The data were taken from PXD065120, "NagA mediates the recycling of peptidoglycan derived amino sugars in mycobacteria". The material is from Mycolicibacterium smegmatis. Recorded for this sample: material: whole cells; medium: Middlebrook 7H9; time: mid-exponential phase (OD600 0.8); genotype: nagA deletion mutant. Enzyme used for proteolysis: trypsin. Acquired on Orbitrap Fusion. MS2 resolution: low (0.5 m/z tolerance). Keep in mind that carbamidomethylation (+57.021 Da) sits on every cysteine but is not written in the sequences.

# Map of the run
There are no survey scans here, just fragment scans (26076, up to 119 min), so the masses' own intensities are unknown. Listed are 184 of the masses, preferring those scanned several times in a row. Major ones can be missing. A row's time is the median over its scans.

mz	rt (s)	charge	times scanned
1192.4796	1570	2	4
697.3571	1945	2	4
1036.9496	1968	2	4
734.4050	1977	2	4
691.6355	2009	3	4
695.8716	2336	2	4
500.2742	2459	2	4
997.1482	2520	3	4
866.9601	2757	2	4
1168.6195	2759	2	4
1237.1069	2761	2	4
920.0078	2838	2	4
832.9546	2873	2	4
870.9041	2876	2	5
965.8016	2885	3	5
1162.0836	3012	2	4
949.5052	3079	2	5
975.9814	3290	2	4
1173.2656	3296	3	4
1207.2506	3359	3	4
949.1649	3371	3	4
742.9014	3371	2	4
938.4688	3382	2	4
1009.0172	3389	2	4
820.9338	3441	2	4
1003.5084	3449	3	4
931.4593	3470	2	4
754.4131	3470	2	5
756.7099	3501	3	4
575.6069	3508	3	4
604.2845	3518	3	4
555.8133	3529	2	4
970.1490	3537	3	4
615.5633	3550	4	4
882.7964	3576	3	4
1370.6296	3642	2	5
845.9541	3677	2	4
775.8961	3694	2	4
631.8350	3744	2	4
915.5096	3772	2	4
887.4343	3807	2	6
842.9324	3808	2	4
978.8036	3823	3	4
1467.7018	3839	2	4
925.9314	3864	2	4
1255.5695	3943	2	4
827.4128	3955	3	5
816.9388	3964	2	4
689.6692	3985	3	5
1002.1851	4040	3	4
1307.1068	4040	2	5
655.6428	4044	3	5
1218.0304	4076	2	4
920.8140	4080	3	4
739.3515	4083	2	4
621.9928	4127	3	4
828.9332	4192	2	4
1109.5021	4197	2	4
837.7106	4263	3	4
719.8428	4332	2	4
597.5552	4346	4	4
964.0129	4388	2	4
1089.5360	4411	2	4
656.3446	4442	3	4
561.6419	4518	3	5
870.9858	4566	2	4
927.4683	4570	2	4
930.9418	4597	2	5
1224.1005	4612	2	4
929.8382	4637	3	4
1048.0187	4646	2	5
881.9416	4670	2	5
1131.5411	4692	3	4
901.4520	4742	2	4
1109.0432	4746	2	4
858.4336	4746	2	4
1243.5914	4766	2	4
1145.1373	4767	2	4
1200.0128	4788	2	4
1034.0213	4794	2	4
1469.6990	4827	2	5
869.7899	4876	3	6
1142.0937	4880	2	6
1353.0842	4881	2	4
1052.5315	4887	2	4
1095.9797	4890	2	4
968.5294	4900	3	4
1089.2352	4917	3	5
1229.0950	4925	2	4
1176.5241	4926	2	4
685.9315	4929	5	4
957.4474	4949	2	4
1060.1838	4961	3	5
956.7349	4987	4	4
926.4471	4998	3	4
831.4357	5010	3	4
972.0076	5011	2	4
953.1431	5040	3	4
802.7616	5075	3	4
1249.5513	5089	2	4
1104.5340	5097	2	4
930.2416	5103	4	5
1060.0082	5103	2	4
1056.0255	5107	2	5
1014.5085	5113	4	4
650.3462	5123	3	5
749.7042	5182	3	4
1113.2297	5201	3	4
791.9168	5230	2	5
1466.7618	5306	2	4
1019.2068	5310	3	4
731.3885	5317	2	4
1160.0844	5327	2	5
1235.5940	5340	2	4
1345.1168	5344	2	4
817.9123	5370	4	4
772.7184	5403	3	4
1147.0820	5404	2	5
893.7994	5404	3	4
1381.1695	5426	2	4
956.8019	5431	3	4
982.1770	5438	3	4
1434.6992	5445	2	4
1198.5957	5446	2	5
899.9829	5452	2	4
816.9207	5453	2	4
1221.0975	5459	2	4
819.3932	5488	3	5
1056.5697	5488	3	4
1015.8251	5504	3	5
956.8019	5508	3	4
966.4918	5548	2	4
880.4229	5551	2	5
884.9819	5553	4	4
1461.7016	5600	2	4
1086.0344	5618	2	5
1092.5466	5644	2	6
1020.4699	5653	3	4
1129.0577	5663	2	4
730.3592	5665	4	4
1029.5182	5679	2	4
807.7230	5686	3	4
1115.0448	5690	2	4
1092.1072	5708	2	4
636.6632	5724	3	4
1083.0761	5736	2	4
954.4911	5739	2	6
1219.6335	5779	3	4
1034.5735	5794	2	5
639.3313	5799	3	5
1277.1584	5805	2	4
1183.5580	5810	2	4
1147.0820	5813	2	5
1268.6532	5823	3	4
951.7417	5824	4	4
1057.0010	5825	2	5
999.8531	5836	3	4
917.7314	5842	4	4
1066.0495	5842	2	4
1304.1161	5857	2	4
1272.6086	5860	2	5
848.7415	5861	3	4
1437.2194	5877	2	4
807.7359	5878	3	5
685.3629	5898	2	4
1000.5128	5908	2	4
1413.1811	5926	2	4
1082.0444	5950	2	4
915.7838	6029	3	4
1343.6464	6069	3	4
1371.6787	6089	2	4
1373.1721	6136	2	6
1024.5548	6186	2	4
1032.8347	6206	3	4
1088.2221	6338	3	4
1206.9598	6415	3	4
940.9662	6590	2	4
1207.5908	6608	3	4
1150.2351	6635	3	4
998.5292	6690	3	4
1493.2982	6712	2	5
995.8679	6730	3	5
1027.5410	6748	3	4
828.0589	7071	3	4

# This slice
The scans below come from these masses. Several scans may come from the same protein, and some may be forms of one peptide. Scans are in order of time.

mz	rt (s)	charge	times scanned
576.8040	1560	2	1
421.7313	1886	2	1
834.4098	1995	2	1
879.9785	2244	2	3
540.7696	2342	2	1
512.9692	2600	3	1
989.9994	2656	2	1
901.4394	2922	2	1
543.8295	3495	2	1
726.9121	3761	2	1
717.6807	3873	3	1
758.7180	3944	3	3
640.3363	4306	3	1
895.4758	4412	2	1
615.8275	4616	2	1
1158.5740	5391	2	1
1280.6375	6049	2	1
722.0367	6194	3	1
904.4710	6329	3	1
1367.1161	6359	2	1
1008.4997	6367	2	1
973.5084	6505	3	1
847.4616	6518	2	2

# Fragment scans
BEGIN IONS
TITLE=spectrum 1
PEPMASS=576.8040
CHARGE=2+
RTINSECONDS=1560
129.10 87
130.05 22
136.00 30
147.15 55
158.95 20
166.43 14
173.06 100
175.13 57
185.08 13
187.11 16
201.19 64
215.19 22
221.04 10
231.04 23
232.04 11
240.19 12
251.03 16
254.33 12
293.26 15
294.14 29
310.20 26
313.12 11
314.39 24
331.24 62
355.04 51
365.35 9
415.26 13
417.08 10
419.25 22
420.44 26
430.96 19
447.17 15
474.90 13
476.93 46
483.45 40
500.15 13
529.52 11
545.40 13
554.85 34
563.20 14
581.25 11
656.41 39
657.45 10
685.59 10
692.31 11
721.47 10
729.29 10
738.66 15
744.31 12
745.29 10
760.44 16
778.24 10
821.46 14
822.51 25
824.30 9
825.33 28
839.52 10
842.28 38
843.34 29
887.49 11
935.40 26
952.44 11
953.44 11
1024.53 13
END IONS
Sequence: TVITEYDRR
Confidence in the match: confident, 99%
From: DUF3109 family protein (MSMEG_0938, A0QR03)
Matched peaks: 136.00 = Y immonium, 173.06 = a2, 175.13 = y1, 201.19 = b2, 314.39 = b3, 331.24 = y2, 415.26 = b4, 420.44 = y6++, 476.93 = y7++, 821.46 = y6-H2O, 822.51 = b7, 839.52 = y6, 952.44 = y7

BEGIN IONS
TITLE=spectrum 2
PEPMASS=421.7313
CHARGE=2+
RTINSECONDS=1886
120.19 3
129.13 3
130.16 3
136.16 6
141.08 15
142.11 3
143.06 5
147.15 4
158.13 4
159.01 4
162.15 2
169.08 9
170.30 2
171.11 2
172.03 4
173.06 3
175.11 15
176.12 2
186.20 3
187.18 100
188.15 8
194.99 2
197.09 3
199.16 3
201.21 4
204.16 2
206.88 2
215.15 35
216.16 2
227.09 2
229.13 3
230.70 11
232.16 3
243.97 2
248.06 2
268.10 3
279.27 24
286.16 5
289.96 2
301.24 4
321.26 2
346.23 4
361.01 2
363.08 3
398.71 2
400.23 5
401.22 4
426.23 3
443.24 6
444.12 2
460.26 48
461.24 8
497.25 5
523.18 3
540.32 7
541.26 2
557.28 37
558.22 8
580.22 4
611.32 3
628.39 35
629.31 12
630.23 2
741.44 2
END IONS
Sequence: TLAPPMGR
Confidence in the match: confident, 99%
From: Modulator of DNA gyrase (MSMEG_4464, A0R0P9)
Matched peaks: 158.13 = y1-NH3, 175.11 = y1, 187.18 = a2, 197.09 = b2-H2O, 215.15 = b2, 230.70 = y4++, 232.16 = y2, 268.10 = b3-H2O, 279.27 = y5++, 286.16 = b3, 346.23 = y3-NH3, 363.08 = y3, 443.24 = y4-NH3, 444.12 = y4-NH3 M+1, 460.26 = y4, 461.24 = y4 M+1, 540.32 = y5-NH3, 541.26 = y5-NH3 M+1, 557.28 = y5, 558.22 = y5 M+1, 628.39 = y6, 629.31 = y6 M+1

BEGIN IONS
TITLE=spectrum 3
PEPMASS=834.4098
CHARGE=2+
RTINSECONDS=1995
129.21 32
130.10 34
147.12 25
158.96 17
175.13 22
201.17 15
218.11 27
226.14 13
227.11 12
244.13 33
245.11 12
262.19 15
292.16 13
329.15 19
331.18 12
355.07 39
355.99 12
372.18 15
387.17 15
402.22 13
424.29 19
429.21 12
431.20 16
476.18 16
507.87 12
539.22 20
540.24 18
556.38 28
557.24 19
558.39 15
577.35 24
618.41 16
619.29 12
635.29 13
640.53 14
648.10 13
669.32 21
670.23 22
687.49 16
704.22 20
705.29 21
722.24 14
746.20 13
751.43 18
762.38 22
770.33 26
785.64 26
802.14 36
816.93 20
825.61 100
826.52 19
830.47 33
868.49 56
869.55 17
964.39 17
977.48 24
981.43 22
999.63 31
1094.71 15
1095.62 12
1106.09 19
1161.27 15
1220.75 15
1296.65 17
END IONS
Sequence: QDQSDLIYKTEEAK
Confidence in the match: confident, 99%
From: Protein translocase subunit SecA 1 (secA1, P71533)
Matched peaks: 129.21 = y1-H2O, 130.10 = y1-NH3, 147.12 = y1, 201.17 = y2-NH3, 218.11 = y2, 226.14 = b2-H2O, 244.13 = b2, 329.15 = y3-H2O, 355.07 = b3-NH3, 355.99 = b3-NH3 M+1, 372.18 = b3, 431.20 = a4, 476.18 = y4, 577.35 = y5, 669.32 = b6-H2O, 670.23 = b6-NH3, 705.29 = y6, 825.61 = p-H2O++, 868.49 = y7, 869.55 = y7 M+1, 981.43 = y8, 1094.71 = y9, 1095.62 = y9 M+1, 1296.65 = y11

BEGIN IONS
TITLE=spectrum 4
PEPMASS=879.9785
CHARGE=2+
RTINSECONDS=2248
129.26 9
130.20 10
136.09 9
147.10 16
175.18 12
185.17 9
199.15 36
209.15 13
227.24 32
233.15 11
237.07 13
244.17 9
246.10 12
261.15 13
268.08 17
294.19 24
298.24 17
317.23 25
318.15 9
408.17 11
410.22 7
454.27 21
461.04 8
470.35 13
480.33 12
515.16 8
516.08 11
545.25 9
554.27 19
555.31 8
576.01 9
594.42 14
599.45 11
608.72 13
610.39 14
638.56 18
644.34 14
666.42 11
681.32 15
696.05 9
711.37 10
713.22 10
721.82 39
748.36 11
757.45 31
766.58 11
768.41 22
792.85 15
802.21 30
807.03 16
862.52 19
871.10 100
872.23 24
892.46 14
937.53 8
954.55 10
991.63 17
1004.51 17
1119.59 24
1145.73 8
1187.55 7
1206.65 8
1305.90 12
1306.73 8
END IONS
Sequence: LLAADGVDHVSAGVHAVK
Confidence in the match: confident, 99%
From: Modulator of DNA gyrase (MSMEG_4464, A0R0P9)
Matched peaks: 147.10 = y1, 199.15 = a2, 209.15 = b2-H2O, 227.24 = b2, 246.10 = y2, 298.24 = b3, 317.23 = y3, 454.27 = y4, 610.39 = y6, 638.56 = y13++, 681.32 = y7, 696.05 = y14++, 721.82 = b15++, 757.45 = b16++, 768.41 = y8, 807.03 = b17++, 871.10 = p-H2O++, 892.46 = b9, 991.63 = b10, 1004.51 = y10, 1119.59 = y11, 1206.65 = b13

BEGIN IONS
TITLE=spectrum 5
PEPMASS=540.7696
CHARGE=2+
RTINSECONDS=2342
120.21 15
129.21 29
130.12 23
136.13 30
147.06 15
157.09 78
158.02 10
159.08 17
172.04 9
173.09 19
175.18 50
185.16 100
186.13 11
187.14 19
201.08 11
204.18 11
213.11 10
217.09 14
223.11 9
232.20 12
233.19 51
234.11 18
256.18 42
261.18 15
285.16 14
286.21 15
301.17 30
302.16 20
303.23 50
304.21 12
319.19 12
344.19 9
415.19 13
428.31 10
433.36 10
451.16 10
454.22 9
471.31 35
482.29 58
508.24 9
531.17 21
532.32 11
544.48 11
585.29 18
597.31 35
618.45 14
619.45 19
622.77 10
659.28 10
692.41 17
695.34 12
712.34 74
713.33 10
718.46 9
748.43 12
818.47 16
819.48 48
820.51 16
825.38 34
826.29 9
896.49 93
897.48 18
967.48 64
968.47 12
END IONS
Sequence: IAALDDYSGR
Confidence in the match: confident, 99%
From: Modulator of DNA gyrase (MSMEG_4464, A0R0P9)
Matched peaks: 136.13 = Y immonium, 157.09 = a2 or y1-H2O, 175.18 = y1, 185.16 = b2, 232.20 = y2, 256.18 = b3, 301.17 = y3-H2O, 319.19 = y3, 482.29 = y4, 597.31 = y5, 695.34 = y6-NH3, 712.34 = y6, 713.33 = y6 M+1, 825.38 = y7, 826.29 = y7 M+1, 896.49 = y8, 897.48 = y8 M+1, 967.48 = y9, 968.47 = y9 M+1

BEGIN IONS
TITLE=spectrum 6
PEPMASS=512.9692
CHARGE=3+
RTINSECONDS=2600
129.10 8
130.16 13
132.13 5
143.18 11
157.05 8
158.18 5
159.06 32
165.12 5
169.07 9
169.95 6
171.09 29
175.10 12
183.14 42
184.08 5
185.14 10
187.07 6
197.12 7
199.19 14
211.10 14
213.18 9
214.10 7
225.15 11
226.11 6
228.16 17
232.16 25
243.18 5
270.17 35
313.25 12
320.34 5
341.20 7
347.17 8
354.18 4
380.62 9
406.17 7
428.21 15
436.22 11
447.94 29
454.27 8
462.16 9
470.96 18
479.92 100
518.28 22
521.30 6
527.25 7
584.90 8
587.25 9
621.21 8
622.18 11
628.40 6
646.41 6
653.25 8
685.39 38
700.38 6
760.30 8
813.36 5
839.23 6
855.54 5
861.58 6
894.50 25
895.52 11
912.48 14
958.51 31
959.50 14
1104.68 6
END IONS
Sequence: LGVVPIPTNKPM[Oxidation]VR
Confidence in the match: confident, 99%
From: Protein translocase subunit SecA 1 (secA1, P71533)
Matched peaks: 143.18 = a2, 157.05 = y1-H2O, 171.09 = b2, 175.10 = y1, 185.14 = b4++, 211.10 = y3++, 270.17 = b3, 341.20 = a4, 470.96 = y8-H2O++, 479.92 = y8++, 518.28 = y4, 527.25 = y9-H2O++, 584.90 = y10++, 628.40 = y5-H2O, 646.41 = y5, 760.30 = y6, 861.58 = y7, 958.51 = y8, 959.50 = y8 M+1

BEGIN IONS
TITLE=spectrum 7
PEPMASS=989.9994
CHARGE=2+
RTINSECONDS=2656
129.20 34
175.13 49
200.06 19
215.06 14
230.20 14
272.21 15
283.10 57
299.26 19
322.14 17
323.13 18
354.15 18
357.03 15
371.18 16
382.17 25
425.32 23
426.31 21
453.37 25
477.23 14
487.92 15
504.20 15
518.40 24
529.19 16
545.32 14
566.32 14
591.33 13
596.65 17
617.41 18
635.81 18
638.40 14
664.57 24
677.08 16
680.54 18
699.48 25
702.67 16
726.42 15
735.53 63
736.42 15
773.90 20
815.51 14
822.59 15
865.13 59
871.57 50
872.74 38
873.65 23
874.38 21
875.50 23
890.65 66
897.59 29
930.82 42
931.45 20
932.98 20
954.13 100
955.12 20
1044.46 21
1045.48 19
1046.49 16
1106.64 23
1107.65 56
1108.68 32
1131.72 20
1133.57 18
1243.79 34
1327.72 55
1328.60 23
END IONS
Sequence: AQPGQVAPVSHGCPSALFR
Confidence in the match: confident, 98%
From: Modulator of DNA gyrase (MSMEG_4464, A0R0P9)
Matched peaks: 175.13 = y1, 200.06 = b2, 322.14 = y2, 354.15 = b4, 566.32 = y10++, 664.57 = y12++, 890.65 = y17++, 1044.46 = y9, 1131.72 = y10, 1327.72 = y12, 1328.60 = y12 M+1

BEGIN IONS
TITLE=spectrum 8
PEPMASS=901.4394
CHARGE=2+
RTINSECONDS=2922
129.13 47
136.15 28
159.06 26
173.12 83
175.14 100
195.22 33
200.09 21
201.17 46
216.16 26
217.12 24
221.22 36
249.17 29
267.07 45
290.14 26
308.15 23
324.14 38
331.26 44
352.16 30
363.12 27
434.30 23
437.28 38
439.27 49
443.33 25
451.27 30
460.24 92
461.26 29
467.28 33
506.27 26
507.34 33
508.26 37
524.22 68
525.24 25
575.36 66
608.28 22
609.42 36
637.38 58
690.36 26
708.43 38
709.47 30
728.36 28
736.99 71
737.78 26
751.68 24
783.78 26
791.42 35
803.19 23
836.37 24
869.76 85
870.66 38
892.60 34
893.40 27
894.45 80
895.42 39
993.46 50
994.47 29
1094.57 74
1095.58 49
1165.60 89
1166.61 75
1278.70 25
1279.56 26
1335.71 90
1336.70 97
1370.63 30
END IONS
Sequence: TVEHGLATVGFDDEGVR
Confidence in the match: confident, 99%
From: Modulator of DNA gyrase (MSMEG_4464, A0R0P9)
Matched peaks: 173.12 = a2, 175.14 = y1, 201.17 = b2, 331.26 = y3, 443.33 = y4-NH3, 460.24 = y4, 461.26 = y4 M+1, 467.28 = b4, 506.27 = b5-H2O, 524.22 = b5, 525.24 = b5 M+1, 575.36 = y5, 609.42 = a6, 637.38 = b6, 690.36 = y6 or b7-H2O, 708.43 = b7, 736.99 = y14++, 791.42 = b8-H2O, 892.60 = p-H2O++, 894.45 = y8, 895.42 = y8 M+1, 993.46 = y9, 994.47 = y9 M+1, 1094.57 = y10, 1095.58 = y10 M+1, 1165.60 = y11, 1166.61 = y11 M+1, 1278.70 = y12, 1335.71 = y13

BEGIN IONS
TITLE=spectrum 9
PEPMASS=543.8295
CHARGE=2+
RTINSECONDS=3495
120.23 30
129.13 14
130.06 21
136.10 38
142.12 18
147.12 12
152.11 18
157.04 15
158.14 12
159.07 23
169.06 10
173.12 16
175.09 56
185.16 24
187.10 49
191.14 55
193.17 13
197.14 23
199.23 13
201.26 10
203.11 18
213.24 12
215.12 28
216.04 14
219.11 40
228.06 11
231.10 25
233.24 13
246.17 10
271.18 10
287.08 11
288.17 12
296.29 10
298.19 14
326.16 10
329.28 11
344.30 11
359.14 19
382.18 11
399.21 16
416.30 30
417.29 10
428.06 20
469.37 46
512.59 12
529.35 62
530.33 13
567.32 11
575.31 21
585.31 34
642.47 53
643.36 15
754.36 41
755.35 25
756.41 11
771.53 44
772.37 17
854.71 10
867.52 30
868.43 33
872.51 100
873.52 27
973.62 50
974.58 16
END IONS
Sequence: ITTEIIQLR
Confidence in the match: confident, 99%
From: Modulator of DNA gyrase (MSMEG_4464, A0R0P9)
Matched peaks: 157.04 = y1-H2O, 175.09 = y1, 187.10 = a2, 197.14 = b2-H2O, 215.12 = b2, 271.18 = y2-NH3, 288.17 = y2 or a3, 298.19 = b3-H2O, 399.21 = y3-NH3, 416.30 = y3, 417.29 = y3 M+1, 529.35 = y4, 530.33 = y4 M+1, 642.47 = y5, 643.36 = y5 M+1, 771.53 = y6, 772.37 = y6 M+1, 872.51 = y7, 873.52 = y7 M+1, 973.62 = y8, 974.58 = y8 M+1

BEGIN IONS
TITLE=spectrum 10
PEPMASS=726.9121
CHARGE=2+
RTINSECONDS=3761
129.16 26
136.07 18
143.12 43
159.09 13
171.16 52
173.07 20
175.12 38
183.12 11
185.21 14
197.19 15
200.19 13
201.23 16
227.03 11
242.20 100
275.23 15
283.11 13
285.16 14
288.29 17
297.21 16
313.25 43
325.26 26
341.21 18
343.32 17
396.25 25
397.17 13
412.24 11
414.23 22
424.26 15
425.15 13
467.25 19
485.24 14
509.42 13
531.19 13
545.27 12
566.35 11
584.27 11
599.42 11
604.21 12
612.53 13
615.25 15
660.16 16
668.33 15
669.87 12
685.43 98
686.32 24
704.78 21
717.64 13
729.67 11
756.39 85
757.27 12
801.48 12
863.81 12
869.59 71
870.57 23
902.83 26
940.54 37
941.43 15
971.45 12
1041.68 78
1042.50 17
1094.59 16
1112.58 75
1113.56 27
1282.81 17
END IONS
Sequence: AVAVATALAPLNGER
Confidence in the match: confident, 99%
From: Modulator of DNA gyrase (MSMEG_4464, A0R0P9)
Matched peaks: 143.12 = a2, 171.16 = b2, 175.12 = y1, 242.20 = b3, 313.25 = a4, 341.21 = b4, 412.24 = b5, 566.35 = b7-H2O, 584.27 = b7, 668.33 = y6-NH3, 685.43 = y6, 686.32 = y6 M+1, 756.39 = y7, 757.27 = y7 M+1, 869.59 = y8, 870.57 = y8 M+1, 940.54 = y9, 941.43 = y9 M+1, 1041.68 = y10, 1042.50 = y10 M+1, 1094.59 = y11-H2O, 1112.58 = y11, 1113.56 = y11 M+1, 1282.81 = y13

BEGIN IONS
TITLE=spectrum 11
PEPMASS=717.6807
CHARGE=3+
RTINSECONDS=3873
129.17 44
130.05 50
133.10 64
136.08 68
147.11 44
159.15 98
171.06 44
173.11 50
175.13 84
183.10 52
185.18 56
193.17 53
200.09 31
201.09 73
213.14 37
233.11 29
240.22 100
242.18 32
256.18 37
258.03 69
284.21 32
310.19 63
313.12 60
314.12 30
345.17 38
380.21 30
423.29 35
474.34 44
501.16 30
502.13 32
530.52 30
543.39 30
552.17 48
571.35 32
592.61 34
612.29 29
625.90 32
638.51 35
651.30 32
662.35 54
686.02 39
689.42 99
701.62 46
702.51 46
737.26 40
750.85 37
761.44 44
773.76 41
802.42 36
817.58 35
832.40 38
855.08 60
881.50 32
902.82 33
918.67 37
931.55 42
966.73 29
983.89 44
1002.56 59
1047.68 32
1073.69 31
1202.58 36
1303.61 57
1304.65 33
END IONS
Sequence: LSGMTGTAETEAAELHEIYK
Confidence in the match: confident, 99%
From: Protein translocase subunit SecA 1 (secA1, P71533)
Matched peaks: 136.08 = Y immonium, 147.11 = y1, 173.11 = a2, 201.09 = b2, 258.03 = b3, 310.19 = y2, 423.29 = y3, 502.13 = y13+++ or y8++, 552.17 = y4, 689.42 = y5, 802.42 = y6, 931.55 = y7, 966.73 = y18-H2O++, 1002.56 = y8, 1073.69 = y9, 1202.58 = y10, 1303.61 = y11, 1304.65 = y11 M+1

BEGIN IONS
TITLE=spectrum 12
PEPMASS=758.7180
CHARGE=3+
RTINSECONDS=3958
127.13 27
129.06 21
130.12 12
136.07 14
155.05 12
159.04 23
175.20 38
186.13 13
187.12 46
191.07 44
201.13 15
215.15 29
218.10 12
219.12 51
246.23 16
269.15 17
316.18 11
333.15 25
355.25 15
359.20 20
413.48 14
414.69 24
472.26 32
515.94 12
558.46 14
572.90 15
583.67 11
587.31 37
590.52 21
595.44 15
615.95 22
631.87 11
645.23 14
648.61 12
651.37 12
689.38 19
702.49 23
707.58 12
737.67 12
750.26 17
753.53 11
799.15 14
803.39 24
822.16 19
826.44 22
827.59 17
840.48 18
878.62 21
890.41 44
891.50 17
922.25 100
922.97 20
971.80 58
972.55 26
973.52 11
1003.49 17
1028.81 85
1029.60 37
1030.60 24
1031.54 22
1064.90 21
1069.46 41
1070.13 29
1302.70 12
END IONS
Sequence: M[Oxidation]ANVSLRPAAEDLSTDDLIAR
Confidence in the match: confident, 99%
From: Modulator of DNA gyrase (MSMEG_4464, A0R0P9)
Matched peaks: 175.20 = y1, 191.07 = a2, 201.13 = b2-H2O, 219.12 = b2, 246.23 = y2, 333.15 = b3, 359.20 = y3, 472.26 = y4, 587.31 = y5, 702.49 = y6, 803.39 = y7, 822.16 = y15++, 878.62 = y16++, 890.41 = y8, 891.50 = y8 M+1, 922.25 = y17++, 971.80 = y18++, 1003.49 = y9, 1028.81 = y19++

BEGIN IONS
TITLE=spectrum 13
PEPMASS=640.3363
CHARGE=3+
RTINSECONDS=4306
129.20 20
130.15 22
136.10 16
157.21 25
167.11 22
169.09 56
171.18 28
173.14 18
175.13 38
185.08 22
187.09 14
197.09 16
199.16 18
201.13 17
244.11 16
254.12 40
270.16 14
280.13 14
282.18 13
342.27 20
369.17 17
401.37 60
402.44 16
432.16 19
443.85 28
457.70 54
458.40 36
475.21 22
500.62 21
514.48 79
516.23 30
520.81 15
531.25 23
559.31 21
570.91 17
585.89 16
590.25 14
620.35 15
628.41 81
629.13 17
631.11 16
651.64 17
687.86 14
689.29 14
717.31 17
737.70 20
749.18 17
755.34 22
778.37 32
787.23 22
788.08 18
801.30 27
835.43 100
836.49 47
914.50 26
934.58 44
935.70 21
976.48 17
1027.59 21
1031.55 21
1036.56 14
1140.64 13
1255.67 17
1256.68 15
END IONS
Sequence: FLGLDVGVILSGMTPDER
Confidence in the match: probable, 90%
From: Protein translocase subunit SecA 1 (secA1, P71533)
Matched peaks: 175.13 = y1, 401.37 = b8++, 457.70 = b9++, 514.48 = b10++, 516.23 = y4, 787.23 = y7-H2O, 801.30 = b8 or y15++, 914.50 = b9, 1027.59 = b10

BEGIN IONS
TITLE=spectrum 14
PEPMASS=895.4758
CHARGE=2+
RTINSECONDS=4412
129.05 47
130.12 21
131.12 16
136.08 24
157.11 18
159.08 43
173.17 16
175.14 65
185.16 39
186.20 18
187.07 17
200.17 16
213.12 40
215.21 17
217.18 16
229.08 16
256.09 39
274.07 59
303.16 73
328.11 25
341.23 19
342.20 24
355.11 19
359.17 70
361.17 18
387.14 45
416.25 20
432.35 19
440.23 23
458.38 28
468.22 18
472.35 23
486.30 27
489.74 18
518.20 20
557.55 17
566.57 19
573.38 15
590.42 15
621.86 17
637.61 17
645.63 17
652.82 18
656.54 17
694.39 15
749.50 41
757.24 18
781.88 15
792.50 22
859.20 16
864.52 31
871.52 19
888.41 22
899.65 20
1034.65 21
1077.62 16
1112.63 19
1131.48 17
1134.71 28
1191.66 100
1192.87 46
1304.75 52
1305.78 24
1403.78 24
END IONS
Sequence: GTDIVLGGNVDFLADKR
Confidence in the match: confident, 99%
From: Protein translocase subunit SecA 1 (secA1, P71533)
Matched peaks: 157.11 = y1-H2O, 159.08 = b2, 175.14 = y1, 256.09 = b3-H2O, 274.07 = b3, 303.16 = y2, 387.14 = b4, 458.38 = a5, 468.22 = b5-H2O, 472.35 = y4-NH3, 486.30 = b5, 652.82 = y12++, 749.50 = y6, 864.52 = y7, 1077.62 = y9, 1134.71 = y10, 1191.66 = y11, 1304.75 = y12, 1305.78 = y12 M+1, 1403.78 = y13

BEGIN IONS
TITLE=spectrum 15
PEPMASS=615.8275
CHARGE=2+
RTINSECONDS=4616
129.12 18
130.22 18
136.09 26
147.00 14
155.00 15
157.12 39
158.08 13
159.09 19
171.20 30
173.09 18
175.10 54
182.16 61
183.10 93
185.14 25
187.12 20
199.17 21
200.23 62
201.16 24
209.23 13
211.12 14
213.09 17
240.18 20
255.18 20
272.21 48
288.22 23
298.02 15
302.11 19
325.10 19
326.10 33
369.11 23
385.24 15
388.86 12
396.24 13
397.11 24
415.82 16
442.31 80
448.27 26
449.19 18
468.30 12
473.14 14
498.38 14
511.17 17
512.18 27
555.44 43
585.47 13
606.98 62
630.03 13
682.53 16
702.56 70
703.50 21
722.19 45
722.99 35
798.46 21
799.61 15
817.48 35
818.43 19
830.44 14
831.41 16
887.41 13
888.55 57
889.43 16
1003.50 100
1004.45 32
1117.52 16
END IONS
Sequence: QVDADFLGLPR
Confidence in the match: confident, 99%
From: Modulator of DNA gyrase (MSMEG_4464, A0R0P9)
Matched peaks: 157.12 = y1-H2O, 175.10 = y1, 200.23 = a2, 211.12 = b2-NH3, 255.18 = y2-NH3, 272.21 = y2, 325.10 = b3-H2O, 326.10 = b3-NH3, 385.24 = y3, 396.24 = b4-H2O, 397.11 = b4-NH3, 442.31 = y4, 511.17 = b5-H2O, 512.18 = b5-NH3, 555.44 = y5, 606.98 = p-H2O++, 702.56 = y6, 703.50 = y6 M+1, 817.48 = y7, 818.43 = y7 M+1, 888.55 = y8, 889.43 = y8 M+1, 1003.50 = y9, 1004.45 = y9 M+1

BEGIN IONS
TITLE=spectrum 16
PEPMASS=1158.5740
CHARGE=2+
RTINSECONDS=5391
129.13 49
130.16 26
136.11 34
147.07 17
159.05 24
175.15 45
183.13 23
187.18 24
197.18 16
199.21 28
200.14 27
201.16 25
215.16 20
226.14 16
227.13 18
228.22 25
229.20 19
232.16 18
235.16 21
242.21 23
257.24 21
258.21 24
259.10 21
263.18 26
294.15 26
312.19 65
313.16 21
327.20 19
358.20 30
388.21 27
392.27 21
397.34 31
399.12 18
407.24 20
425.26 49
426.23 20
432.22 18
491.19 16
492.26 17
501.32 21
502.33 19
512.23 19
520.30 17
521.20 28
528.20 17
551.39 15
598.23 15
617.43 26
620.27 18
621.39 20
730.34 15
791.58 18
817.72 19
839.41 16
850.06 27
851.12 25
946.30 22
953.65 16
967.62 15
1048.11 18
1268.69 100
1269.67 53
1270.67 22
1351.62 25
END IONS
Sequence: TPLIISGPADGASHWYQEFAR
Confidence in the match: probable, 90%
From: Protein translocase subunit SecA 1 (secA1, P71533)
Matched peaks: 136.11 = Y immonium, 159.05 = W immonium, 175.15 = y1, 199.21 = b2, 228.22 = y2-H2O, 294.15 = b3-H2O, 312.19 = b3, 397.34 = a4, 407.24 = b4-H2O, 425.26 = b4, 520.30 = b5-H2O, 1351.62 = y11

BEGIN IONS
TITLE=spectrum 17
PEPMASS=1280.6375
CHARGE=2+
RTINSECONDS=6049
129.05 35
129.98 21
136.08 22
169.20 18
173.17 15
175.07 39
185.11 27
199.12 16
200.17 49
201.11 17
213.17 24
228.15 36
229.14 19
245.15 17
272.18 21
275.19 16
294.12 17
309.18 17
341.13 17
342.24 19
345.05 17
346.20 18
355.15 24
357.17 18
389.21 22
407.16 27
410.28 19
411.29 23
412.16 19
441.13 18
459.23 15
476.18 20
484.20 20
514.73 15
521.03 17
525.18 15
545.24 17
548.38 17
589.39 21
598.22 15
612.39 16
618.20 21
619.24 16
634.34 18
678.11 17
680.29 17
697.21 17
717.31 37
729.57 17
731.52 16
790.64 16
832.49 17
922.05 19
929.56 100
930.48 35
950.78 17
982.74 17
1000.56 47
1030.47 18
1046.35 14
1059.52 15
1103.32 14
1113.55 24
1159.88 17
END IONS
Sequence: VIVDGTWGFASNAELAPDVAAETAR
Confidence in the match: probable, 90%
From: Modulator of DNA gyrase (MSMEG_4464, A0R0P9)
Matched peaks: 175.07 = y1, 185.11 = a2, 213.17 = b2, 228.15 = y2-H2O, 294.12 = b3-H2O, 459.23 = y4-NH3, 476.18 = y4, 484.20 = b5, 618.20 = y6, 717.31 = y7, 832.49 = y8, 929.56 = y9, 930.48 = y9 M+1, 1000.56 = y10, 1046.35 = b10, 1113.55 = y11

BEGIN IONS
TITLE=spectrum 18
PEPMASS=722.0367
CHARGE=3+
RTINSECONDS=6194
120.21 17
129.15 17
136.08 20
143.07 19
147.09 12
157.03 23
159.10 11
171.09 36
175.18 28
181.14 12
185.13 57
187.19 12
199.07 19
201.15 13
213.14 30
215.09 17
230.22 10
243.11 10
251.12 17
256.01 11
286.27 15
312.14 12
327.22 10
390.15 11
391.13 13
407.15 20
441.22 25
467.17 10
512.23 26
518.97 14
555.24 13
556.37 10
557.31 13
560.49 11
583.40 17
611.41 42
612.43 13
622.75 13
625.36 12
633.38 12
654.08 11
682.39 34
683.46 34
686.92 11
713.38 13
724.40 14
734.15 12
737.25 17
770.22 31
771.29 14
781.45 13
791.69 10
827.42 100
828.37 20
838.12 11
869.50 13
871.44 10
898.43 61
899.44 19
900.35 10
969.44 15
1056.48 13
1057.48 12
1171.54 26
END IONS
Sequence: VLPTLEAVAVDSAAGSFETMR
Confidence in the match: confident, 99%
From: Modulator of DNA gyrase (MSMEG_4464, A0R0P9)
Matched peaks: 120.21 = F immonium, 175.18 = y1, 185.13 = a2, 213.14 = b2, 407.15 = y3, 683.46 = y5, 724.40 = b7, 770.22 = y6, 771.29 = y6 M+1, 827.42 = y7, 828.37 = y7 M+1, 898.43 = y8, 899.44 = y8 M+1, 969.44 = y9, 1056.48 = y10, 1171.54 = y11

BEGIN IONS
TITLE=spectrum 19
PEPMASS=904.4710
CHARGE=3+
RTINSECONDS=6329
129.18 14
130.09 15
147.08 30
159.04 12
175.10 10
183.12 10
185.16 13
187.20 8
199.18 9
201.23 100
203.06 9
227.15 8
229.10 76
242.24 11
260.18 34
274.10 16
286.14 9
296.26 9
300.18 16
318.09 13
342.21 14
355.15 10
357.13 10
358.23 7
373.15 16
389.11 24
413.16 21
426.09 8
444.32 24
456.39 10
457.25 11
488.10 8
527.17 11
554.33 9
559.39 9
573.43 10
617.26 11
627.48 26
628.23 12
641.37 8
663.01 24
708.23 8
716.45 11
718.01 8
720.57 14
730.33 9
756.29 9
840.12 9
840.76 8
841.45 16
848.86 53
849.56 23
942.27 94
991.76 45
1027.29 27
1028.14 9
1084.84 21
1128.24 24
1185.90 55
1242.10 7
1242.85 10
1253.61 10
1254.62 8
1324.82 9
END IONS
Sequence: DLIDSDAVGEPGELTREELLDALIK
Confidence in the match: confident, 99%
From: Protein translocase subunit SecA 1 (secA1, P71533)
Matched peaks: 129.18 = y1-H2O, 130.09 = y1-NH3, 147.08 = y1, 187.20 = y3++, 201.23 = a2, 229.10 = b2, 242.24 = y2-H2O, 260.18 = y2, 342.21 = b3, 373.15 = y3, 444.32 = y4, 457.25 = b4, 559.39 = y5, 730.33 = b7, 840.12 = y15-H2O++, 848.86 = y15++, 942.27 = y17++, 991.76 = y18++, 1027.29 = y19++, 1084.84 = y20++, 1128.24 = y21++, 1185.90 = y22++, 1242.10 = y23++

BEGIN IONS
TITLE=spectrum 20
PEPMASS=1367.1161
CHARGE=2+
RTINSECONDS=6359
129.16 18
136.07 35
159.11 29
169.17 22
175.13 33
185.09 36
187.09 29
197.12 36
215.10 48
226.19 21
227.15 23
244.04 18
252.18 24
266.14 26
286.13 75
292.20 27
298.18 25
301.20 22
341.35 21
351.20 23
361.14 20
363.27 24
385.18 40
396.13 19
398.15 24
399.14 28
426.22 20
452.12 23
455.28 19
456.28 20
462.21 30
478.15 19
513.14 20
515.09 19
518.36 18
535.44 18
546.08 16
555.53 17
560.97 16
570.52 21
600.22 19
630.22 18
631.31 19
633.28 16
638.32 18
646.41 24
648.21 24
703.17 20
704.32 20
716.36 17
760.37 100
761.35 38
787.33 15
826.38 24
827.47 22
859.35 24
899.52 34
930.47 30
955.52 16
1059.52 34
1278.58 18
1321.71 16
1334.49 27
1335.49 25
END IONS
Sequence: DVAYQATTTDFWGSMEAVGGPSTWR
Confidence in the match: confident, 99%
From: Modulator of DNA gyrase (MSMEG_4464, A0R0P9)
Matched peaks: 136.07 = Y immonium, 159.11 = W immonium, 175.13 = y1, 187.09 = a2, 197.12 = b2-H2O, 215.10 = b2, 286.13 = b3, 361.14 = y2, 462.21 = y3, 630.22 = b6-H2O, 631.31 = b6-NH3, 646.41 = y5, 648.21 = b6, 760.37 = y7, 761.35 = y7 M+1, 859.35 = y8, 930.47 = y9, 1059.52 = y10, 1334.49 = y13, 1335.49 = y13 M+1

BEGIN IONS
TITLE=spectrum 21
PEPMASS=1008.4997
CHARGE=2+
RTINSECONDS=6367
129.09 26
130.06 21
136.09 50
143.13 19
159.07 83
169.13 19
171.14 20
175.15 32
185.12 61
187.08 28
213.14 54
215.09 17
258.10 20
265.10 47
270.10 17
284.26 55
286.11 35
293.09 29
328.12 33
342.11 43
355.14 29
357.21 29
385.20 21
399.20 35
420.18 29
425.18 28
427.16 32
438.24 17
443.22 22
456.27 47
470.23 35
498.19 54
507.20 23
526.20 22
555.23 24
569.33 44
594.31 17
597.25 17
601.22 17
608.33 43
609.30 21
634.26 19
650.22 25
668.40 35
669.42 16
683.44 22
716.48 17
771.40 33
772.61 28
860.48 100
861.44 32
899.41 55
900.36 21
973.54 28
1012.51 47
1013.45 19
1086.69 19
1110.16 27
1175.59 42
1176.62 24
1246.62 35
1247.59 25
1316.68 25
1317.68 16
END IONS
Sequence: VADGEDLDDLLPEAFAVAR
Confidence in the match: confident, 99%
From: Protein translocase subunit SecA 1 (secA1, P71533)
Matched peaks: 143.13 = a2, 171.14 = b2, 175.15 = y1, 258.10 = a3, 286.11 = b3, 569.33 = b6-H2O, 634.26 = y6, 860.48 = y8, 861.44 = y8 M+1, 973.54 = y9, 1086.69 = y10, 1316.68 = y12, 1317.68 = y12 M+1

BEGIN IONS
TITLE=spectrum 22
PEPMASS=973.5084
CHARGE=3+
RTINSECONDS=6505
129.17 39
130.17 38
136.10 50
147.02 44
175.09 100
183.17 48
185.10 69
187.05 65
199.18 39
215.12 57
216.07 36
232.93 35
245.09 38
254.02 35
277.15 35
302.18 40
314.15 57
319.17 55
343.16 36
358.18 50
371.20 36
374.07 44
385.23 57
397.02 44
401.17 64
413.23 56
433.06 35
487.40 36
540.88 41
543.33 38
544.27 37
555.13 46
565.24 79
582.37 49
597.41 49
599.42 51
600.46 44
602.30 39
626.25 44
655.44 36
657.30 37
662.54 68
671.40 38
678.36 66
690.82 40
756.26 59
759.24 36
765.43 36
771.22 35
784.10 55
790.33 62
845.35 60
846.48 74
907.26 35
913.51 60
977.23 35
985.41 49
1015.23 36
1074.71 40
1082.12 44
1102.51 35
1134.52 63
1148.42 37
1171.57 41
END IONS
Sequence: RGAVTVATNMAGRGTDIVLGGNVDFLADK
Confidence in the match: possible, 50%
Also possible: GAVTVATNMAGRGTDIVLGGNVDFLADKR - unlikely, 5%
Different peptides fit this precursor.
Matched peaks for the first candidate: 129.17 = a1 or y1-H2O, 147.02 = y1, 655.44 = b7, 1082.12 = y21++, 1148.42 = y11

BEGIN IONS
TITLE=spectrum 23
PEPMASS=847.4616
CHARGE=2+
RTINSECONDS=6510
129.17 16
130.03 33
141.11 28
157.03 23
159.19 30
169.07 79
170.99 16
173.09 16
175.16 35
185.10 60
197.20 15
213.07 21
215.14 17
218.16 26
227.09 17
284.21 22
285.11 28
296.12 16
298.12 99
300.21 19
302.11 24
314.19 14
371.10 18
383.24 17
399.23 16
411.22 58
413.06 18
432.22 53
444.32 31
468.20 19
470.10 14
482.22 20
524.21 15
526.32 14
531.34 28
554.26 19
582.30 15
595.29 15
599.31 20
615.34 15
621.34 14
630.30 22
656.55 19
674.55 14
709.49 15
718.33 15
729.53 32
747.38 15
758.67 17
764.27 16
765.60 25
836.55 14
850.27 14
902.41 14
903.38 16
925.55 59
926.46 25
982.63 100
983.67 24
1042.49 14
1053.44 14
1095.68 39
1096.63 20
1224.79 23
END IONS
Sequence: WDPAELGPVVADLLAK
Confidence in the match: confident, 99%
From: Short-chain dehydrogenase/reductase SDR (MSMEI_5838, I7GF94)
Matched peaks: 129.17 = y1-H2O, 218.16 = y2, 302.11 = b2, 314.19 = y3-NH3, 371.10 = a3, 399.23 = b3, 444.32 = y4, 470.10 = b4, 599.31 = b5, 630.30 = y6, 729.53 = y7, 925.55 = y9, 926.46 = y9 M+1, 982.63 = y10, 983.67 = y10 M+1, 1095.68 = y11, 1096.63 = y11 M+1, 1224.79 = y12

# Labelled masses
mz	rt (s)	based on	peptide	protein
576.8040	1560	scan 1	TVITEYDRR	DUF3109 family protein (A0QR03)
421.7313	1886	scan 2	TLAPPMGR	Modulator of DNA gyrase (A0R0P9)
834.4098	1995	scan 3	QDQSDLIYKTEEAK	secA1
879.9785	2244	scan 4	LLAADGVDHVSAGVHAVK	Modulator of DNA gyrase (A0R0P9)
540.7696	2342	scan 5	IAALDDYSGR	Modulator of DNA gyrase (A0R0P9)
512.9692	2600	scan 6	LGVVPIPTNKPM[Oxidation]VR	secA1
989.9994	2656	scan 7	AQPGQVAPVSHGCPSALFR	Modulator of DNA gyrase (A0R0P9)
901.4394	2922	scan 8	TVEHGLATVGFDDEGVR	Modulator of DNA gyrase (A0R0P9)
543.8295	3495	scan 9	ITTEIIQLR	Modulator of DNA gyrase (A0R0P9)
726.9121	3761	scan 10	AVAVATALAPLNGER	Modulator of DNA gyrase (A0R0P9)
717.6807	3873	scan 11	LSGMTGTAETEAAELHEIYK	secA1
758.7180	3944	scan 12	M[Oxidation]ANVSLRPAAEDLSTDDLIAR	Modulator of DNA gyrase (A0R0P9)
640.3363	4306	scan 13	FLGLDVGVILSGMTPDER	secA1
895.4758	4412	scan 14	GTDIVLGGNVDFLADKR	secA1
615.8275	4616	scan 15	QVDADFLGLPR	Modulator of DNA gyrase (A0R0P9)
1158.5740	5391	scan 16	TPLIISGPADGASHWYQEFAR	secA1
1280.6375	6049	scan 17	VIVDGTWGFASNAELAPDVAAETAR	Modulator of DNA gyrase (A0R0P9)
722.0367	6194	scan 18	VLPTLEAVAVDSAAGSFETMR	Modulator of DNA gyrase (A0R0P9)
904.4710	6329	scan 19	DLIDSDAVGEPGELTREELLDALIK	secA1
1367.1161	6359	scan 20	DVAYQATTTDFWGSMEAVGGPSTWR	Modulator of DNA gyrase (A0R0P9)
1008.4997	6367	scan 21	VADGEDLDDLLPEAFAVAR	secA1
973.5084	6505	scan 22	RGAVTVATNMAGRGTDIVLGGNVDFLADK (uncertain)	-
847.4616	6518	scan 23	WDPAELGPVVADLLAK	Short-chain dehydrogenase/reductase SDR (I7GF94)

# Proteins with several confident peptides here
- Scans 2, 4, 5, 7, 8, 9, 10, 12, 15, 17, 18 and 20: 12 peptides of Modulator of DNA gyrase (MSMEG_4464, A0R0P9). These scans cover residues 6-16, 42-50, 69-93, 95-109, 140-167, 187-215, 314-330, 377-397, 440-464 and 474-492 of its 505 residues.
- Scans 3, 6, 11, 13, 14, 16, 19 and 21: 8 peptides of Protein translocase subunit SecA 1 (secA1, P71533). These scans cover residues 50-68, 145-162, 217-237, 365-412, 488-504 and 714-738 of its 953 residues.